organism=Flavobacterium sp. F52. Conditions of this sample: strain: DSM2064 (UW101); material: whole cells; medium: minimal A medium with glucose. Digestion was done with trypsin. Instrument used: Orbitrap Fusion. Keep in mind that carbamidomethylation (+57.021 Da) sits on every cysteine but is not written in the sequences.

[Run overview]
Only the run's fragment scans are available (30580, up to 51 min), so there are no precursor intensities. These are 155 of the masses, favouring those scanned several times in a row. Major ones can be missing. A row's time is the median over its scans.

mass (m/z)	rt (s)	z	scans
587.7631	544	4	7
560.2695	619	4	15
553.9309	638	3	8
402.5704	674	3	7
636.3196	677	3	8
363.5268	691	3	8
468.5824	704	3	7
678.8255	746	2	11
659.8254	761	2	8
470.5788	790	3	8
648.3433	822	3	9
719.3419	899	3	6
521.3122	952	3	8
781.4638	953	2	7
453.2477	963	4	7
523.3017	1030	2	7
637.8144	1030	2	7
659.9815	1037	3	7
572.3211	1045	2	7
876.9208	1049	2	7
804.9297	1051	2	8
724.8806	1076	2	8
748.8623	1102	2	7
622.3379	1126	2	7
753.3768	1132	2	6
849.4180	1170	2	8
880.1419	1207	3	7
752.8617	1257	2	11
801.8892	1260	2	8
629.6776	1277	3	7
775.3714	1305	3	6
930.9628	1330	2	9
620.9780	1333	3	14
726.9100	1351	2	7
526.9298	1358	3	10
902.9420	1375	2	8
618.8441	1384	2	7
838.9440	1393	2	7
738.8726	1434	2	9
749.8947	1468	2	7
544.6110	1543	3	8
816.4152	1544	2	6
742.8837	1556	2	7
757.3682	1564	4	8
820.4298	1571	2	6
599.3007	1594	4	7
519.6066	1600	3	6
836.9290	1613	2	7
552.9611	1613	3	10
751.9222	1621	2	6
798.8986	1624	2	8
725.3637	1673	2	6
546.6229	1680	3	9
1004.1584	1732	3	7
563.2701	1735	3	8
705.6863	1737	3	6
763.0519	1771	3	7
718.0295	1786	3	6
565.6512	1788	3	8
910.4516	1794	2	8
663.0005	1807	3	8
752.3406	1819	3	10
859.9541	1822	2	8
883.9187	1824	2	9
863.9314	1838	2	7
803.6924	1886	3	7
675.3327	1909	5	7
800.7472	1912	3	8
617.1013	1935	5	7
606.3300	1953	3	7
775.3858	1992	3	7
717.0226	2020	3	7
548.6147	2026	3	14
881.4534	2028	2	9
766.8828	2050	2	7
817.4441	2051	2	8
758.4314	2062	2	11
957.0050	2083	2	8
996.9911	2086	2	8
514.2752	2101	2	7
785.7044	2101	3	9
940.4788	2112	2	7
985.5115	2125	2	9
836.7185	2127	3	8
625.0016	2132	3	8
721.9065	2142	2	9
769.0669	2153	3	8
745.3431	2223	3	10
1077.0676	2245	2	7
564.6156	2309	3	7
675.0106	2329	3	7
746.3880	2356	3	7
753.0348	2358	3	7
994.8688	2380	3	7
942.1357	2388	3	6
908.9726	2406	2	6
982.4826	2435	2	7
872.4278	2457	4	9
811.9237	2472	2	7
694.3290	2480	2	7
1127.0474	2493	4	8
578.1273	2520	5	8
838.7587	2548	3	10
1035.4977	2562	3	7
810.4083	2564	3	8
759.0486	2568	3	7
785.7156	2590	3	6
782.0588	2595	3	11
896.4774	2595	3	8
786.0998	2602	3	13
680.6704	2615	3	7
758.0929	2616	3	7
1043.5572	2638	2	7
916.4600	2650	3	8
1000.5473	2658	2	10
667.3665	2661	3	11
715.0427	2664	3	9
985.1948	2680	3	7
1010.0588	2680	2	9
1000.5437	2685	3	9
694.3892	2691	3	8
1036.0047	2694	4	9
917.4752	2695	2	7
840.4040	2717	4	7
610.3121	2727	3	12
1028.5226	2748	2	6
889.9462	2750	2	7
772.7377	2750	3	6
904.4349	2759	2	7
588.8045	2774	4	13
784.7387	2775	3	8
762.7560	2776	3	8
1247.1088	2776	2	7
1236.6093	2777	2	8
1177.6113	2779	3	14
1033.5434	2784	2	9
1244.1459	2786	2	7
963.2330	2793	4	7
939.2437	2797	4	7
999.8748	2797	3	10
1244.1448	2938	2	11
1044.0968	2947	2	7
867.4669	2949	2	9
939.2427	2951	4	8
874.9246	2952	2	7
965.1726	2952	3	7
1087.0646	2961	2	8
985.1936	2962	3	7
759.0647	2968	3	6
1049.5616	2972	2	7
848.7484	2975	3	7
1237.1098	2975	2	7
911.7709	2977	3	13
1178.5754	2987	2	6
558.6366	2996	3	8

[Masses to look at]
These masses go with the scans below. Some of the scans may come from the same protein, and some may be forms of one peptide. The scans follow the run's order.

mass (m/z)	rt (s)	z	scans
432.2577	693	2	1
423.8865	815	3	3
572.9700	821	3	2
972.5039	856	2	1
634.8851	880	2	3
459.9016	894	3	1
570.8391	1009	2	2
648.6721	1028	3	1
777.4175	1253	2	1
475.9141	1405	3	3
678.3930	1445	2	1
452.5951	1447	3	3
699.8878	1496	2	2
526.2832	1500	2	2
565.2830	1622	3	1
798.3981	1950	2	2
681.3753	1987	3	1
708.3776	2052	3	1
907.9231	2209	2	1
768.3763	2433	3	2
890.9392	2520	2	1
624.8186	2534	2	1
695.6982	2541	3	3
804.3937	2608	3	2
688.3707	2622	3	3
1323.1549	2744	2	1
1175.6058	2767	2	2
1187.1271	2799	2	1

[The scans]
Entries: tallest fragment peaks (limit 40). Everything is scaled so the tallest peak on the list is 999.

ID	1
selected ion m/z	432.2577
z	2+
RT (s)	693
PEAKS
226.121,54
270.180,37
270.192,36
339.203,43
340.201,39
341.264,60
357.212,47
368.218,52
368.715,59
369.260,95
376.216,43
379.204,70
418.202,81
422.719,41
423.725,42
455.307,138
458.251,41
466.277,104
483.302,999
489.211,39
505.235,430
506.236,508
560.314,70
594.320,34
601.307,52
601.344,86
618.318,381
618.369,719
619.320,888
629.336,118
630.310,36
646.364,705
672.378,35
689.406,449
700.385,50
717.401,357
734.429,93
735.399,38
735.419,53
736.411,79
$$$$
Peptide: RIVNYAK
Est. probability: 98%
Protein: Phosphatidylserine decarboxylase (NU08_3853, A0A444VTY4, Flavobacterium anhuiense)
Peak assignments:
b4 483.302
a5 618.369
b5 646.364
a6 689.406
b6 717.401
a4 455.307
b5-NH3 629.336
b4-NH3 466.277
b3 369.260
a3 341.264
b2 270.192
y5 594.320

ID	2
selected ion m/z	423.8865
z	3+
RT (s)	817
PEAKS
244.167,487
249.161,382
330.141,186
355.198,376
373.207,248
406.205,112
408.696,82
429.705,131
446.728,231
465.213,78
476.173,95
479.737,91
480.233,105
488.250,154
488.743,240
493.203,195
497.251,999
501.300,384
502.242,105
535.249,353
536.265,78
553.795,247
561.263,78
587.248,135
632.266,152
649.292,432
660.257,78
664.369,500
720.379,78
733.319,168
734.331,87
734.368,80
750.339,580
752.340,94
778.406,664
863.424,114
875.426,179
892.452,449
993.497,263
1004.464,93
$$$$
Peptide: YITNNYKEPK
Est. probability: 99%
Peak assignments:
y8 2+ 497.251
y6 778.406
y5 664.369
y2 244.167
y7 892.452
y4 501.300
a2 249.161
y3-H2O 355.198
int. NYKE 535.249
y8 993.497
y3 373.207
y9 2+ 553.795
y8-NH3 2+ 488.743
y7 2+ 446.728
int. TNNY 493.203
int. TNN 330.141
y7-NH3 875.426
y8-H2O 2+ 488.250
int. NYK 406.205

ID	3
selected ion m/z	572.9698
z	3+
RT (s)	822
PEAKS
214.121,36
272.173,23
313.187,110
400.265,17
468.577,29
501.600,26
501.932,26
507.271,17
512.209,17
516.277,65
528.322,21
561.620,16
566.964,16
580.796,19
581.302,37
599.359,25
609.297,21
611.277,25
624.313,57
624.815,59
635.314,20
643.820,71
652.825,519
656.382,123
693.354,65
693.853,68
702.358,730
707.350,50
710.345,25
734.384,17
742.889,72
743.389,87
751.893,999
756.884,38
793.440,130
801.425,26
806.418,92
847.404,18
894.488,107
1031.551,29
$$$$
Peptide: unassigned

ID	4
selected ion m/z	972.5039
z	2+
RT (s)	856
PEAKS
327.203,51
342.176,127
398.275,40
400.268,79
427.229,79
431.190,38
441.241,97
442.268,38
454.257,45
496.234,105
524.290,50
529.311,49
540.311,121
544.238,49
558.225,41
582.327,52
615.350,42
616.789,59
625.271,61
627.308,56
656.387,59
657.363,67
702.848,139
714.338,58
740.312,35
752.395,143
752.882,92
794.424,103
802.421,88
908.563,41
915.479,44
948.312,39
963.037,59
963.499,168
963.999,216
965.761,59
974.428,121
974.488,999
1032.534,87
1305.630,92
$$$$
Peptide: NLNVVVGSEHTHGAQ[Deamidated]KPR
Est. probability: 98%
Peak assignments:
precursor-NH3 2+ 963.999
precursor-H2O 2+ 963.499
y14 2+ 752.395
y13 2+ 702.848
b3 342.176
b5 540.311
y7 794.424
b4 441.241
y12 1305.630
y9 1032.534
y3 400.268
y6 657.363
int. LNV 327.203
y4 529.311
y17 2+ 915.479

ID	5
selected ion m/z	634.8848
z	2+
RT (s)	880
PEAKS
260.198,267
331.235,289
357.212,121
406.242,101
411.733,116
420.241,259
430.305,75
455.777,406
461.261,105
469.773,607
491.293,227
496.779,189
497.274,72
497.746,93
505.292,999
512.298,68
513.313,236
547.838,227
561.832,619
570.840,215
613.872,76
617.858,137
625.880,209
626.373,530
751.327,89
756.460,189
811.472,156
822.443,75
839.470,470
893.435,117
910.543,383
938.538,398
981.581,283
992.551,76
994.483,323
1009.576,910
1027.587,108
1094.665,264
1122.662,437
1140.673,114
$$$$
Peptide: KLDRPTQVALK
Est. probability: 99%
Protein: Uncharacterized protein (NU08_4367, A0A444VSZ2, Flavobacterium anhuiense)
Peak assignments:
b9 2+ 505.292
b9 1009.576
b10 2+ 561.832
b8 2+ 469.773
precursor-NH3 2+ 626.373
b7 839.470
b10 1122.662
b8 938.538
a8 910.543
y3 331.235
a9 981.581
y2 260.198
a10 1094.665
b7 2+ 420.241
b4 513.313
y10 2+ 570.840
precursor-H2O 2+ 625.880
y7 756.460
b9-NH3 2+ 496.779
a7 811.472
b3 357.212
y10 1140.673
y9 1027.587
b8-NH3 2+ 461.261
b9-NH3 992.551
b7-NH3 822.443
y4 430.305
int. PTQVA 497.274

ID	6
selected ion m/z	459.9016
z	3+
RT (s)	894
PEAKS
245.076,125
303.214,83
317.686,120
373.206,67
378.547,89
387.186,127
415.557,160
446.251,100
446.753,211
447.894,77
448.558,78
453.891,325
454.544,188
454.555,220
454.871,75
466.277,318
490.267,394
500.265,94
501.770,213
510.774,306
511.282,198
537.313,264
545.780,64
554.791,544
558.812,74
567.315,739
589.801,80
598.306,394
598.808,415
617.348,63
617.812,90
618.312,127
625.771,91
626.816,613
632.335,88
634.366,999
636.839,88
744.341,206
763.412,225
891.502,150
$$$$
Peptide: none found

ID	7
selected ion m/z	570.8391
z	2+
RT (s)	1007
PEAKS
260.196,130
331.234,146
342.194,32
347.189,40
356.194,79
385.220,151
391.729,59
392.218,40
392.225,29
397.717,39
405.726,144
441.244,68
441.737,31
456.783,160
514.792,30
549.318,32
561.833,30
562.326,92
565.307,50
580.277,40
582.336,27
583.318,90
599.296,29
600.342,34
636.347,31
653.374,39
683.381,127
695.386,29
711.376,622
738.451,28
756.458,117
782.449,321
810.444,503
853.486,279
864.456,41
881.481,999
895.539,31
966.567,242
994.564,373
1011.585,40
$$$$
Against scan 5, the neutral mass is about 128.09 Da lighter. The peaks in common include that scan's y2, y3 and y7. Shifted by that mass, divided by the ion's charge: scan 5's b4 to 385.220 (b3 here), b7 to 711.376 (b6 here), b7 2+ to 356.194 (b6 2+ here), b8 to 810.444 (b7 here), b8 2+ to 405.726 (b7 2+ here).
Peptide: LDRPTQVALK
Est. probability: 99%
Protein: Uncharacterized protein (NU08_4367, A0A444VSZ2, Flavobacterium anhuiense)
Peak assignments:
b8 881.481
b6 711.376
b7 810.444
b9 994.564
a7 782.449
a8 853.486
a9 966.567
y8 2+ 456.783
b3 385.220
y3 331.234
b7 2+ 405.726
y2 260.196
a6 683.381
y7 756.458
precursor-NH3 2+ 562.326
b5 583.318
b6 2+ 356.194
b8 2+ 441.244
b5-H2O 565.307
b8-NH3 864.456
b6-H2O 2+ 347.189
y8-NH3 895.539
precursor-H2O 2+ 561.833
y7-H2O 738.451

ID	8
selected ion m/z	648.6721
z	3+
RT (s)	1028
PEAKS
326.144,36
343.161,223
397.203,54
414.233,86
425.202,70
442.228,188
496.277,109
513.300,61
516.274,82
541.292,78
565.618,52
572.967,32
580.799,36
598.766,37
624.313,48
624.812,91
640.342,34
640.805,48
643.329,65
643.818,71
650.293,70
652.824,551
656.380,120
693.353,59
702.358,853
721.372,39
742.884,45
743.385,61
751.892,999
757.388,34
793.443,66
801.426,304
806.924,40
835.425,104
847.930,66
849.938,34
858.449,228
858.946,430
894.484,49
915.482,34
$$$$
Peptide: NLN[Deamidated]VVVGSEHTHGAQKPR
Est. probability: 60%
Runners-up: N[Deamidated]LNVVVGSEHTHGAQKPR (35%)
Localization is not certain.
Peak assignments (best match):
y14 2+ 751.892
y13 2+ 702.358
y12 2+ 652.824
y16 2+ 858.946
y15 2+ 801.426
b3 343.161
b4 442.228
y6 656.380
a4 414.233
y9 2+ 516.274
b5 541.292
y12-H2O 2+ 643.818
b4-NH3 425.202
y7 793.443
a5 513.300
y14-NH3 2+ 743.385
y13-H2O 2+ 693.353
y8 894.484
y11 2+ 624.313
y14-H2O 2+ 742.884
y10 2+ 580.799
y17 2+ 915.482
y16-H2O 2+ 849.938

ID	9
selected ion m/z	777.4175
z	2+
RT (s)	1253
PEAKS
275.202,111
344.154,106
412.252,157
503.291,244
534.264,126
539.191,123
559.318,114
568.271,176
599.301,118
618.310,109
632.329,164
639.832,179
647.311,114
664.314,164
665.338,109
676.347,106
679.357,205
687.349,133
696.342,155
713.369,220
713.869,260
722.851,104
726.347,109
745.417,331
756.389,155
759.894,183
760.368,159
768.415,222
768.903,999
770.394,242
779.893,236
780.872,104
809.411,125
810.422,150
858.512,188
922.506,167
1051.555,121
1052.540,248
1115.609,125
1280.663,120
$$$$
Peptide: KFYEQILENNKK
Est. probability: 85%
Runners-up: KFYEQLLENNKK (15%)
Leucine and isoleucine cannot be told apart here.
Protein: Carbonic anhydrase 2 (NU08_0361, A0A444W505, Flavobacterium anhuiense)
Peak assignments (best match):
precursor-NH3 2+ 768.903
y6 745.417
y11 2+ M+1 713.869
y4 503.291
precursor-H2O 2+ 768.415
y11 2+ 713.369
y7 858.512
y10 2+ 639.832
b4 568.271
b7 922.506
y5 632.329
b5 696.342
b6 809.411
y9 1115.609
b8 1051.555

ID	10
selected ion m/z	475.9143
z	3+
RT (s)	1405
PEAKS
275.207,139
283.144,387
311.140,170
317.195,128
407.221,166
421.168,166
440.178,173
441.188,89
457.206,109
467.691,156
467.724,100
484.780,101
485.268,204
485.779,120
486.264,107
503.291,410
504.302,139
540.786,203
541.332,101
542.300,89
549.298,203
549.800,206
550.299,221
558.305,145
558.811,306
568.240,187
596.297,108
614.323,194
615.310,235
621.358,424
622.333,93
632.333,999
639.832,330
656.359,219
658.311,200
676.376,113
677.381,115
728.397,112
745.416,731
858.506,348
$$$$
Compared with scan 9, this peptide measures about 128.10 Da lighter. The peaks in common include that scan's y4, y5, y6, y7 and y10 2+. Moved by the same mass: that scan's b4 to 440.178 (b3 here), b5 to 568.240 (b4 here).
Peptide: FYEQILENNKK
Est. probability: 85%
Runners-up: FYEQLLENNKK (15%)
Leucine and isoleucine cannot be told apart here.
Protein: Carbonic anhydrase 2 (NU08_0361, A0A444W505, Flavobacterium anhuiense)
Peak assignments (best match):
y5 632.333
y6 745.416
y4 503.291
a2 283.144
y7 858.506
y10 2+ 639.832
y5-NH3 615.310
y9-NH3 2+ M+1 550.299
y9-NH3 2+ 549.800
y8-NH3 2+ 485.268
y9-H2O 2+ 549.298
y5-H2O 614.323
b4 568.240
b3 440.178
b2 311.140
int. YEQ 421.168
y9 2+ 558.305
y2 275.207
y6-NH3 728.397
y4-NH3 486.264
y8-H2O 2+ 484.780

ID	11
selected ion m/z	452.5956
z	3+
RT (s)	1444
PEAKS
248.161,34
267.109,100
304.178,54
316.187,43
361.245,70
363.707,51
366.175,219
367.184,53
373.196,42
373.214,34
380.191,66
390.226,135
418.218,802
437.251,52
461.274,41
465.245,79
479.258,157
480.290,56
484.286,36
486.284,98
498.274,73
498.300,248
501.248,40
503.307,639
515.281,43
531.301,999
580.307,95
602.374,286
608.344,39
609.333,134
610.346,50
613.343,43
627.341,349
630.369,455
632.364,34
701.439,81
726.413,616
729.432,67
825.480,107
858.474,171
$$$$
Peptide: RFNLVVEHITK
Est. probability: 99%
Peak assignments:
b4 531.301
b3 418.218
a4 503.307
y6 726.413
b5 630.369
y5 627.341
a5 602.374
y4 498.300
int. VEH 366.175
b7 858.474
int. VEHI 479.258
a3 390.226
y5-H2O 609.333
y7 825.480
int. EH 267.109
a6 701.439
int. VVEH 465.245
b8 2+ 498.274
y3 361.245
b6 729.432
int. EHI 380.191
y4-H2O 480.290
b2 304.178
y6 2+ 363.707
b5-NH3 613.343
y8-NH3 2+ 461.274
y2 248.161

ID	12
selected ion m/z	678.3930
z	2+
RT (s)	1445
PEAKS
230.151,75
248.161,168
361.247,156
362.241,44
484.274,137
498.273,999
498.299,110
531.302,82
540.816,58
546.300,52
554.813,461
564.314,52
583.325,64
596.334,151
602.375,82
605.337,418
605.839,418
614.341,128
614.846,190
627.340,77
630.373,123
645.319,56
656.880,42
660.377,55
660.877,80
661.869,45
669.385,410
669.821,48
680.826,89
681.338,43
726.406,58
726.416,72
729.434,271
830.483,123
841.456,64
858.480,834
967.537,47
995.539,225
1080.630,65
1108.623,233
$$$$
Same neutral mass as scan 11, in a different charge state and at about the same time. The peaks in common include scan 11's b6, b7, b8 2+, y2, y3, y4, y5 and y6.
Peptide: RFNLVVEHITK
Est. probability: 99%
Peak assignments:
b8 2+ 498.273
b7 858.480
b9 2+ 554.813
b10 2+ 605.337
b10 2+ M+1 605.839
precursor-H2O 2+ 669.385
b6 729.434
b9 1108.623
b8 995.539
y2 248.161
y3 361.247
b10-H2O 2+ 596.334
b5 630.373
a7 830.483
y4 498.299
b4 531.302
a5 602.375
y5 627.340
y2-H2O 230.151
y6 726.416
a9 1080.630
b7-NH3 841.456
b9-NH3 2+ 546.300
a8 967.537

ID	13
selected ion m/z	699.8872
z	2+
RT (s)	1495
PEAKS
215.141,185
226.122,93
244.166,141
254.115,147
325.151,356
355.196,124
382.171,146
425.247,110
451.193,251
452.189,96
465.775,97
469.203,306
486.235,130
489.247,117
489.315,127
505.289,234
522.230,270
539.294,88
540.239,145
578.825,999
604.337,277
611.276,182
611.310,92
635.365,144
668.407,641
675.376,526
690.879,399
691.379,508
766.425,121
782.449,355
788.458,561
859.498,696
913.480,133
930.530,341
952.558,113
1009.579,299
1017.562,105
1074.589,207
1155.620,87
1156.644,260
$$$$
Peptide: EIFGGLNPAKQPK
Est. probability: 99%
Protein: GTP cyclohydrolase 1 (folE, A0AAC9D0S5, Flavobacterium anhuiense)
Peak assignments:
y11 2+ 578.825
y6 668.407
precursor-NH3 2+ 691.379
precursor-H2O 2+ 690.879
y7 782.449
y10 1009.579
y11 1156.644
y10 2+ 505.289
a2 215.141
y12 2+ 635.365
y2 244.166
b5-H2O 486.235
y3-NH3 355.196
y9 952.558
int. PAKQ 425.247
b11 1155.620

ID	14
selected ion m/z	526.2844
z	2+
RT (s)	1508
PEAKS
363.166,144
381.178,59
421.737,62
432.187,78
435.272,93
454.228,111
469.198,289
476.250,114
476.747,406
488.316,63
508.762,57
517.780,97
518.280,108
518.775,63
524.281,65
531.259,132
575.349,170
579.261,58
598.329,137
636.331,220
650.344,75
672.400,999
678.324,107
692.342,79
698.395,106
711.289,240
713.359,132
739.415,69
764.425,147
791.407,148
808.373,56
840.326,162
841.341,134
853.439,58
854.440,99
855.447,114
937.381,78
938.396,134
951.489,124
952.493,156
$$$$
Peptide: VGMKDFLNK
Est. probability: 99%
Peak assignments:
y8 2+ 476.747
y5 636.331
y8 952.493
b7 791.407
y6 764.425
b5 531.259
b6 678.324
int. GMKD 432.187

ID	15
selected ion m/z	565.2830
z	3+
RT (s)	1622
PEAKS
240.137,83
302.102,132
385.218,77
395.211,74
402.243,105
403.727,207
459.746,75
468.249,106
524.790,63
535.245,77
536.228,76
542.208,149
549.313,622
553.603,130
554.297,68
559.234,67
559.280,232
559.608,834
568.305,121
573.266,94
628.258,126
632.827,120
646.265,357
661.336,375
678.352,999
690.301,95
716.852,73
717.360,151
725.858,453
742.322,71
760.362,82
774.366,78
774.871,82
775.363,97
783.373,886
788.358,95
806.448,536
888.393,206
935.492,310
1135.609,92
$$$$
Peptide: KDEGESLEKEFNLR
Est. probability: 99%
Peak assignments:
y5 678.352
y13 2+ 783.373
precursor-NH3 3+ 559.608
y4 549.313
y6 806.448
y12 2+ 725.858
y11 2+ 661.336
b6 646.265
y7 935.492
precursor-H2O 3+ 559.280
y6 2+ 403.727
b8 888.393
b5-NH3 542.208
b6-H2O 628.258
y9 2+ 568.305
y10 2+ 632.827
y7 2+ 468.249
y3 402.243
b10 2+ 573.266
y9 1135.609
b13 2+ 760.362
y13-H2O 2+ M+1 774.871
y13-H2O 2+ 774.366
y3-NH3 385.218
y6-NH3 2+ 395.211
y12-H2O 2+ 716.852
b7-NH3 742.322
b5 559.234
y8 2+ 524.790

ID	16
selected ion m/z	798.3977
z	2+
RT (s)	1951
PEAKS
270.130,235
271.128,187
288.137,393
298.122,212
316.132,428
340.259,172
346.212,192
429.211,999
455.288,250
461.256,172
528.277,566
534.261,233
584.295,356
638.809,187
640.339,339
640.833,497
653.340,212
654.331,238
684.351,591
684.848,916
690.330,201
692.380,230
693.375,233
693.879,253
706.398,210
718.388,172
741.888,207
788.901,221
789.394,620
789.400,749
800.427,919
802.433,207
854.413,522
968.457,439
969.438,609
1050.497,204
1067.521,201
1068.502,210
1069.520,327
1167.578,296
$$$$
Peptide: EWIVVDAEGHN[Deamidated]LGR
Est. probability: 90%
Protein: Large ribosomal subunit protein uL13 (rplM, A0A1G5AM25, Flavobacterium anhuiense)
Peak assignments:
b3 429.211
precursor-H2O 2+ 789.394
y9 969.438
b4 528.277
y8 854.413
y12 2+ 640.833
b2 316.132
a2 288.137
y11 2+ 584.295
y11 1167.578
y6 654.331
b2-H2O 298.122
y10 1068.502
y10-H2O 1050.497

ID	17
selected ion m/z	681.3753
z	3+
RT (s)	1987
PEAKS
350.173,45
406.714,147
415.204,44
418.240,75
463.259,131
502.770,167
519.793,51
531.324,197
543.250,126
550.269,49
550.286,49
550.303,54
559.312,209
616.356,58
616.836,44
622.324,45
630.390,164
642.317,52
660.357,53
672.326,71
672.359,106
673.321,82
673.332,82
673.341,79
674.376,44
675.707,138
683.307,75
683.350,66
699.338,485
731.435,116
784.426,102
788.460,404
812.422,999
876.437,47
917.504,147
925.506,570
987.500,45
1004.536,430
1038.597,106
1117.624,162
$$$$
Peptide: RAEGEVGLILSEGTVIDRK
Est. probability: 99%
Protein: NADH:flavin oxidoreductase (NU08_1961, A0A444VZX7, Flavobacterium anhuiense)
Peak assignments:
b8 812.422
b9 925.506
b7 699.338
y9 1004.536
y7 788.460
y10 2+ 559.312
y4 531.324
y9 2+ 502.770
y5 630.390
y10 1117.624
b8 2+ 406.714
y8 917.504
precursor-NH3 3+ 675.707
b9 2+ 463.259
b5 543.250
y6 731.435
b10 1038.597
a8 784.426
y3 418.240
y10-H2O 2+ 550.303
b6 642.317
b10 2+ 519.793
y9-NH3 987.500
b7 2+ 350.173

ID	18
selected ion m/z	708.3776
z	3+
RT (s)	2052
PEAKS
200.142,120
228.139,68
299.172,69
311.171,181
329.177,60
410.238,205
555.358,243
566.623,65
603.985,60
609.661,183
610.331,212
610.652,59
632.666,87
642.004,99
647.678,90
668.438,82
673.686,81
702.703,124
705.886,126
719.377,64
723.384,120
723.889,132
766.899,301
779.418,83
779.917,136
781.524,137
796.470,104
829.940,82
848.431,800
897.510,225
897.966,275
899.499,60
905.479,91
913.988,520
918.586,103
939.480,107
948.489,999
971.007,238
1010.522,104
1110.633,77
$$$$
Peptide: NITVYSTCEHHLLPIIGR
Est. probability: 90%
Protein: GTP cyclohydrolase 1 (folE, A0AAC9D0S5, Flavobacterium anhuiense)
Peak assignments:
y16 2+ 948.489
y14 2+ 848.431
y13 2+ 766.899
y15 2+ 897.966
y5 555.358
b4-H2O 410.238
b3-H2O 311.171
y7 781.524
y12 2+ M+1 723.889
y12 2+ 723.384
y16-H2O 2+ 939.480
y8 918.586
y16 3+ 632.666
y6 668.438
b3 329.177

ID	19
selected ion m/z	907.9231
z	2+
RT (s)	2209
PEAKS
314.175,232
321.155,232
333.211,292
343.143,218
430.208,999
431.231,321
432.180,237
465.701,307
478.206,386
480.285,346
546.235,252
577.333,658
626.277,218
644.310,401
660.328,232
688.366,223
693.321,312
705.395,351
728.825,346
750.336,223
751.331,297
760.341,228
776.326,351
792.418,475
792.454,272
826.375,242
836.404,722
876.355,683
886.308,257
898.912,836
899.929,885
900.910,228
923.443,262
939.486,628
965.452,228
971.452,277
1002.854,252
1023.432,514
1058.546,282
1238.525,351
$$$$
Peptide: GSGFFDQHFSQPFSVK
Est. probability: 90%
Peak assignments:
precursor-H2O 2+ 898.912
b8 876.355
y5 577.333
y8 939.486
b9 1023.432
y7 792.418
b5-H2O 478.206
y6 705.395
b14-H2O 2+ 776.326
b11 1238.525
y4 480.285
int. PFSV 431.231
y3 333.211
y9-H2O 1058.546
b15-NH3 2+ 826.375
y11 2+ 660.328
y6-NH3 688.366

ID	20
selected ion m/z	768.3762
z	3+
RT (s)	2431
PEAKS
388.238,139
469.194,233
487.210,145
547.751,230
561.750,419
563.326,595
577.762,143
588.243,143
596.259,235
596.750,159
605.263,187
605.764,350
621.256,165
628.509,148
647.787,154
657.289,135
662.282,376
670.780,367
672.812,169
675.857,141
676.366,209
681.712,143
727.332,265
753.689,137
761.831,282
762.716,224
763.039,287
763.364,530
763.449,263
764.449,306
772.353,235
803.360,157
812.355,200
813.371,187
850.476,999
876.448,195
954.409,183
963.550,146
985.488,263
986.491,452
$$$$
Peptide: WFSMHQHPASMLSTVVAFAR
Est. probability: 90%
Peak assignments:
y8 850.476
y5 563.326
b9 2+ 561.750
b11-NH3 2+ 662.282
b11 2+ 670.780
b13-H2O 2+ 761.831
b12 2+ 727.332
y7 763.449
y18 2+ 985.488
b10-H2O 2+ 596.259
b7-NH3 2+ 469.194
precursor-NH3 3+ 762.716
b14-H2O 2+ 812.355
y16 2+ 876.448
b10 2+ 605.263
b7 954.409
b10-NH3 2+ 596.750
y9 963.550

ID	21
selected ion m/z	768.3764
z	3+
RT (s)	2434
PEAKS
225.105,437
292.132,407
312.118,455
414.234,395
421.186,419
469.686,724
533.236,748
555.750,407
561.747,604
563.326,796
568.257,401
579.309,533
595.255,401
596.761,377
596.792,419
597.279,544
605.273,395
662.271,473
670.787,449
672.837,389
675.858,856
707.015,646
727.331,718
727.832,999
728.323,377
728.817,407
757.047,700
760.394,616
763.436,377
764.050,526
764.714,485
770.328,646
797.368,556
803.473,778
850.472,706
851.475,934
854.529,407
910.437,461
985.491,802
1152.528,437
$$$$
Same precursor as scan 20 and at about the same time. The peaks in common include scan 20's b9 2+, b10 2+, b11 2+, b12 2+, y5, y7, y8 and y18 2+.
Peptide: WFSMHQHPASMLSTVVAFAR
Est. probability: 90%
Peak assignments:
b12 2+ M+1 727.832
y18 2+ 985.491
y5 563.326
b12 2+ 727.331
y8 850.472
b9 2+ 561.747
b11-NH3 2+ 662.271
b11 2+ 670.787
b3 421.186
b10 2+ 605.273
b10-NH3 2+ 596.761
y7 763.436

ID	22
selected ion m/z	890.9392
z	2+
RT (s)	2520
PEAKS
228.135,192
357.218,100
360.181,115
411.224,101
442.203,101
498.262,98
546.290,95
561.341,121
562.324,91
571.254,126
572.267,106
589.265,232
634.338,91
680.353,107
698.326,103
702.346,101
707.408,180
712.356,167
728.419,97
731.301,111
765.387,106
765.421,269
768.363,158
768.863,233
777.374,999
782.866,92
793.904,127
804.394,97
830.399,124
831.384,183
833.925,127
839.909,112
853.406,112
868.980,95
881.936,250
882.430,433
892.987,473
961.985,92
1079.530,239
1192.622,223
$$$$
Peptide: NIMTELENEFGKEVK
Est. probability: 99%
Peak assignments:
y13 2+ 777.374
precursor-NH3 2+ 882.430
precursor-H2O 2+ 881.936
y9 1079.530
y13-NH3 2+ 768.863
b5 589.265
y10 1192.622
b2 228.135
b7 831.384
y6 707.408
b13 2+ 768.363
y14 2+ 833.925
b5-H2O 571.254
b6 702.346
y3-H2O 357.218

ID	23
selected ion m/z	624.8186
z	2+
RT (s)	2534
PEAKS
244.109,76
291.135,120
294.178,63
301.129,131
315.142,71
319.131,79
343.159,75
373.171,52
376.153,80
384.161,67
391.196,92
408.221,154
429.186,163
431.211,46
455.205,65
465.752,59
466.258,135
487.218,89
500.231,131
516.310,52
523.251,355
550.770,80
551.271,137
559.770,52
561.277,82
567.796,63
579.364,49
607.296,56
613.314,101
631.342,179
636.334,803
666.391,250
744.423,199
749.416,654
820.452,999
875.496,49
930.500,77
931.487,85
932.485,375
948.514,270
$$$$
Peptide: GGWQAILDNFK
Est. probability: 99%
Peak assignments:
y7 820.452
y5 636.334
y6 749.416
y4 523.251
y8 948.514
b4 429.186
y3 408.221
b3 301.129
b5 500.231
b6 613.314
y3-NH3 391.196
y8-NH3 931.487
y8-H2O 930.500
int. GW 244.109
int. LDN 343.159
int. WQ 315.142
y2 294.178
y9 2+ 567.796
y8-H2O 2+ 465.752

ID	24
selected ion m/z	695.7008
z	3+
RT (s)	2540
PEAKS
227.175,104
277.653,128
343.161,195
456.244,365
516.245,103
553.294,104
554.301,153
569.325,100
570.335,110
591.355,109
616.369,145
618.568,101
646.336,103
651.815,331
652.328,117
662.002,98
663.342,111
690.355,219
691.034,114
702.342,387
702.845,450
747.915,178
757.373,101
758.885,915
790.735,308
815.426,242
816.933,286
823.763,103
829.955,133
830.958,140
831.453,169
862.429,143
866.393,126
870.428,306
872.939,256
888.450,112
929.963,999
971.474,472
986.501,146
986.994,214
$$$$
Peptide: LLNDIITSMITTSSYEKR
Est. probability: 99%
Peak assignments:
y16 2+ 929.963
y13 2+ 758.885
y8 971.474
y12 2+ M+1 702.845
y12 2+ 702.342
b4 456.244
y11 2+ 651.815
y7 870.428
y15 2+ 872.939
y14 2+ 815.426
y17 2+ M+1 986.994
int. LND 343.161
y17 2+ 986.501
b2 227.175
b5 569.325

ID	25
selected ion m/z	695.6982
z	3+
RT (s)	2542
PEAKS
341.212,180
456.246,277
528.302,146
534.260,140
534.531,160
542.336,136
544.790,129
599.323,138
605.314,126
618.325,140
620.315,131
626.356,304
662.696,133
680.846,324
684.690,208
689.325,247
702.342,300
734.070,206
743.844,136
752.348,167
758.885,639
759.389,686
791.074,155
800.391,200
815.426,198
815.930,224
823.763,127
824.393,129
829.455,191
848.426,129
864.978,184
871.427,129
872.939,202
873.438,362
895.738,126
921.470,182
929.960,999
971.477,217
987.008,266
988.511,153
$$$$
The same precursor as scan 24 and at about the same time. Shared peaks include scan 24's b4, y8, y12 2+, y13 2+, y14 2+, y15 2+ and y16 2+.
Peptide: LLNDIITSMITTSSYEKR
Est. probability: 90%
Peak assignments:
y16 2+ 929.960
y13 2+ M+1 759.389
y13 2+ 758.885
y15 2+ M+1 873.438
y12 2+ 702.342
b4 456.246
y14 2+ M+1 815.930
y8 971.477
y15 2+ 872.939
y14 2+ 815.426
y6-NH3 752.348

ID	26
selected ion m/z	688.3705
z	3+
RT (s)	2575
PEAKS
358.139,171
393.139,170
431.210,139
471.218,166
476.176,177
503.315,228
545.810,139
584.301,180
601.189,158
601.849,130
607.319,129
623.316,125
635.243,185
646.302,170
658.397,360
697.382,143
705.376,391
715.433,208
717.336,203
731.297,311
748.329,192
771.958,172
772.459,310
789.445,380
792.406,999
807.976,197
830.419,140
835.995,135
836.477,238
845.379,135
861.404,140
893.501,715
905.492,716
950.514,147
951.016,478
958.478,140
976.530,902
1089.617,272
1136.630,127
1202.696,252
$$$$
Peptide: unknown

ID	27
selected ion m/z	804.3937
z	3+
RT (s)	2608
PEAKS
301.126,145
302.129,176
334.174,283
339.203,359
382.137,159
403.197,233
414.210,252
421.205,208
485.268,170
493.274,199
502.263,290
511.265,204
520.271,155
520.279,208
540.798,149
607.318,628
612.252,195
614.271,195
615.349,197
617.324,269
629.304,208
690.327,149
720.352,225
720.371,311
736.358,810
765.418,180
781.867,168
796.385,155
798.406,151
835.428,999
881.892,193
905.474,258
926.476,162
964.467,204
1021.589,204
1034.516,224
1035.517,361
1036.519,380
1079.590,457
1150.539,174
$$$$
Peptide: GLYSVLSNAENLDAEVENFAQK
Est. probability: 99%
Peak assignments:
y7 835.428
y6 736.358
y5 607.318
y9 M+1 1036.519
y9 1035.517
b5-H2O 502.263
b3 334.174
b9 905.474
b4-H2O 403.197
b10 1034.516
b4 421.205
b5 520.279
y8 964.467
y4 493.274
b6-H2O 615.349
y10 1150.539
precursor-H2O 3+ 798.406

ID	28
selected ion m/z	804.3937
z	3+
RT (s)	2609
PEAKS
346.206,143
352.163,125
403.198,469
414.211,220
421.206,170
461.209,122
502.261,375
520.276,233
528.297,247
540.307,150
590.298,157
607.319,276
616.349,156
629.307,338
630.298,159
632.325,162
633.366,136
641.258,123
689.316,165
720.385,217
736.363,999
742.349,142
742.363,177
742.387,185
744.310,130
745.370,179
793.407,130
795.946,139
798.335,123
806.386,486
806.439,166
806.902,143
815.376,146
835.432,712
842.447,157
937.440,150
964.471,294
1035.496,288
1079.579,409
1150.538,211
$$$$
The same precursor as scan 27 and at about the same time. Shared peaks include that scan's b4, b5, y5, y6, y7, y8, y9 and y10.
Peptide: GLYSVLSNAENLDAEVENFAQK
Est. probability: 99%
Peak assignments:
y6 736.363
y7 835.432
b4-H2O 403.198
b5-H2O 502.261
y8 964.471
y9 1035.496
y5 607.319
b5 520.276
b7 720.385
y10 1150.538
b4 421.206
y11 2+ 632.325
y5-NH3 590.298
y17-H2O 2+ 937.440
y3 346.206
b6 633.366

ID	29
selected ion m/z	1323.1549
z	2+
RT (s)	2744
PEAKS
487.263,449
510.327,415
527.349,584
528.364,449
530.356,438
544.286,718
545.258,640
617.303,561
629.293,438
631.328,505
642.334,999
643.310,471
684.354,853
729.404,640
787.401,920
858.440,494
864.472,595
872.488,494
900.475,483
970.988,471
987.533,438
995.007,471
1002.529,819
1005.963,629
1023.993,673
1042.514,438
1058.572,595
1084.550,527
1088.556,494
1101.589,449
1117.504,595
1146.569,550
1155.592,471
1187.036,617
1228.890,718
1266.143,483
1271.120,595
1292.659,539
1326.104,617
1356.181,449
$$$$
Peptide: DVENILQTLGMDLTDDSIKGTPNR
Est. probability: 60%
Protein: GTP cyclohydrolase 1 (folE, A0AAC9D0S5, Flavobacterium anhuiense), if the peptide is right
Peak assignments:
b6 684.354
y5 544.286
y10-H2O 1084.550
y8 872.488
y4 487.263
y9 987.533
b19-H2O 2+ 1042.514

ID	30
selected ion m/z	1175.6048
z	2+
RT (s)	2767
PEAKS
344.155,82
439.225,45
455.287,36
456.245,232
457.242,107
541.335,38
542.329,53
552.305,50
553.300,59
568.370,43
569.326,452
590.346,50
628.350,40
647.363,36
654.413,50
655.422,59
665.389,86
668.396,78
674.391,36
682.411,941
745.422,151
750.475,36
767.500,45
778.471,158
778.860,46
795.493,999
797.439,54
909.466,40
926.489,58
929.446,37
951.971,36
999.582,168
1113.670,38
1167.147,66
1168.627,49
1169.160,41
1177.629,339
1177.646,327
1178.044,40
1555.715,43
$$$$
Peptide: NLDLILIPAFTTDNMSEMIAK
Est. probability: 60%
Peak assignments:
b7 795.493
b6 682.411
b5 569.326
b4 456.245
b7-NH3 778.471
b6-NH3 665.389
b5-NH3 552.305
a6 654.413
a7 767.500
y14 1555.715
a5 541.335
int. LDLI 455.287
Probably mixed in: QNTIILNELAEIPQALQTTLK, charge 2, m/z 1176.16; its peaks: b3 344.155, b4 457.242, y5 590.346, b8 926.489, y9 999.582

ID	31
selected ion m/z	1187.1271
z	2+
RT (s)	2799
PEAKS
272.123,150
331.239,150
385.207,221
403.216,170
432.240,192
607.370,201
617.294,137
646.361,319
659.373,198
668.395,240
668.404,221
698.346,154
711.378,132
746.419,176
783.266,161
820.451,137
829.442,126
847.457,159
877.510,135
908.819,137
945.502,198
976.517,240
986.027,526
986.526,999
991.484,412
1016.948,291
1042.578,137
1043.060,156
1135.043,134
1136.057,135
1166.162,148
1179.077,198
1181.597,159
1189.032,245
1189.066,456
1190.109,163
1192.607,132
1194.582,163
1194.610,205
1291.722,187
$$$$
Peptide: TTSLPSFLFLDSNETLLYALK
Est. probability: 90%
Peak assignments:
y17 2+ M+1 986.526
y17 2+ 986.027
b9-H2O 976.517
b4-H2O 385.207
y5 607.370
b4 403.216
b8 847.457
b3-H2O 272.123
y3 331.239
y14 2+ 820.451
y18 2+ 1042.578
b8-H2O 829.442

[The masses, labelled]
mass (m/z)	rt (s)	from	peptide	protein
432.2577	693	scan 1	RIVNYAK	Phosphatidylserine decarboxylase (A0A444VTY4)
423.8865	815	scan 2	YITNNYKEPK	-
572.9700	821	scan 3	no label	-
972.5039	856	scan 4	NLNVVVGSEHTHGAQ[Deamidated]KPR	-
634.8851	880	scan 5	KLDRPTQVALK	Uncharacterized protein (A0A444VSZ2)
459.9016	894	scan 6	no label	-
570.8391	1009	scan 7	LDRPTQVALK	Uncharacterized protein (A0A444VSZ2)
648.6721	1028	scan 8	NLN[Deamidated]VVVGSEHTHGAQKPR (site uncertain)	-
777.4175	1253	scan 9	KFYEQILENNKK	Carbonic anhydrase 2 (A0A444W505)
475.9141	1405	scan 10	FYEQILENNKK	Carbonic anhydrase 2 (A0A444W505)
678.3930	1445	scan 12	RFNLVVEHITK	-
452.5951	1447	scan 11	RFNLVVEHITK	-
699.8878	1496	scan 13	EIFGGLNPAKQPK	folE
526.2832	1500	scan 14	VGMKDFLNK	-
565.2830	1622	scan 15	KDEGESLEKEFNLR	-
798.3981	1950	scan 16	EWIVVDAEGHN[Deamidated]LGR	rplM
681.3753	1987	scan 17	RAEGEVGLILSEGTVIDRK	NADH:flavin oxidoreductase (A0A444VZX7)
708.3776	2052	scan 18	NITVYSTCEHHLLPIIGR	folE
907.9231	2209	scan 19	GSGFFDQHFSQPFSVK	-
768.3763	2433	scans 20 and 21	WFSMHQHPASMLSTVVAFAR	-
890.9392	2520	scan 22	NIMTELENEFGKEVK	-
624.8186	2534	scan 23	GGWQAILDNFK	-
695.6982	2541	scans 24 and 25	LLNDIITSMITTSSYEKR	-
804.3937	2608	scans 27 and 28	GLYSVLSNAENLDAEVENFAQK	-
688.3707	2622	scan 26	no label	-
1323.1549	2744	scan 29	DVENILQTLGMDLTDDSIKGTPNR (uncertain)	folE, if the peptide is right
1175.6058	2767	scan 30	NLDLILIPAFTTDNMSEMIAK (uncertain)	-
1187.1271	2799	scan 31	TTSLPSFLFLDSNETLLYALK	-

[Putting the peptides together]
- Scans 5 and 7: 2 peptides of Uncharacterized protein (NU08_4367, A0A444VSZ2, Flavobacterium anhuiense). These scans cover residues 36-46 of its 168 residues.
- Scans 9 and 10: 2 peptides of Carbonic anhydrase 2 (NU08_0361, A0A444W505, Flavobacterium anhuiense). These scans cover residues 3-14 of its 211 residues.
- Scans 13 and 18: 2 peptides of GTP cyclohydrolase 1 (folE, A0AAC9D0S5, Flavobacterium anhuiense). These scans cover residues 74-86 and 104-121 of its 223 residues. Scan 29 may belong here too.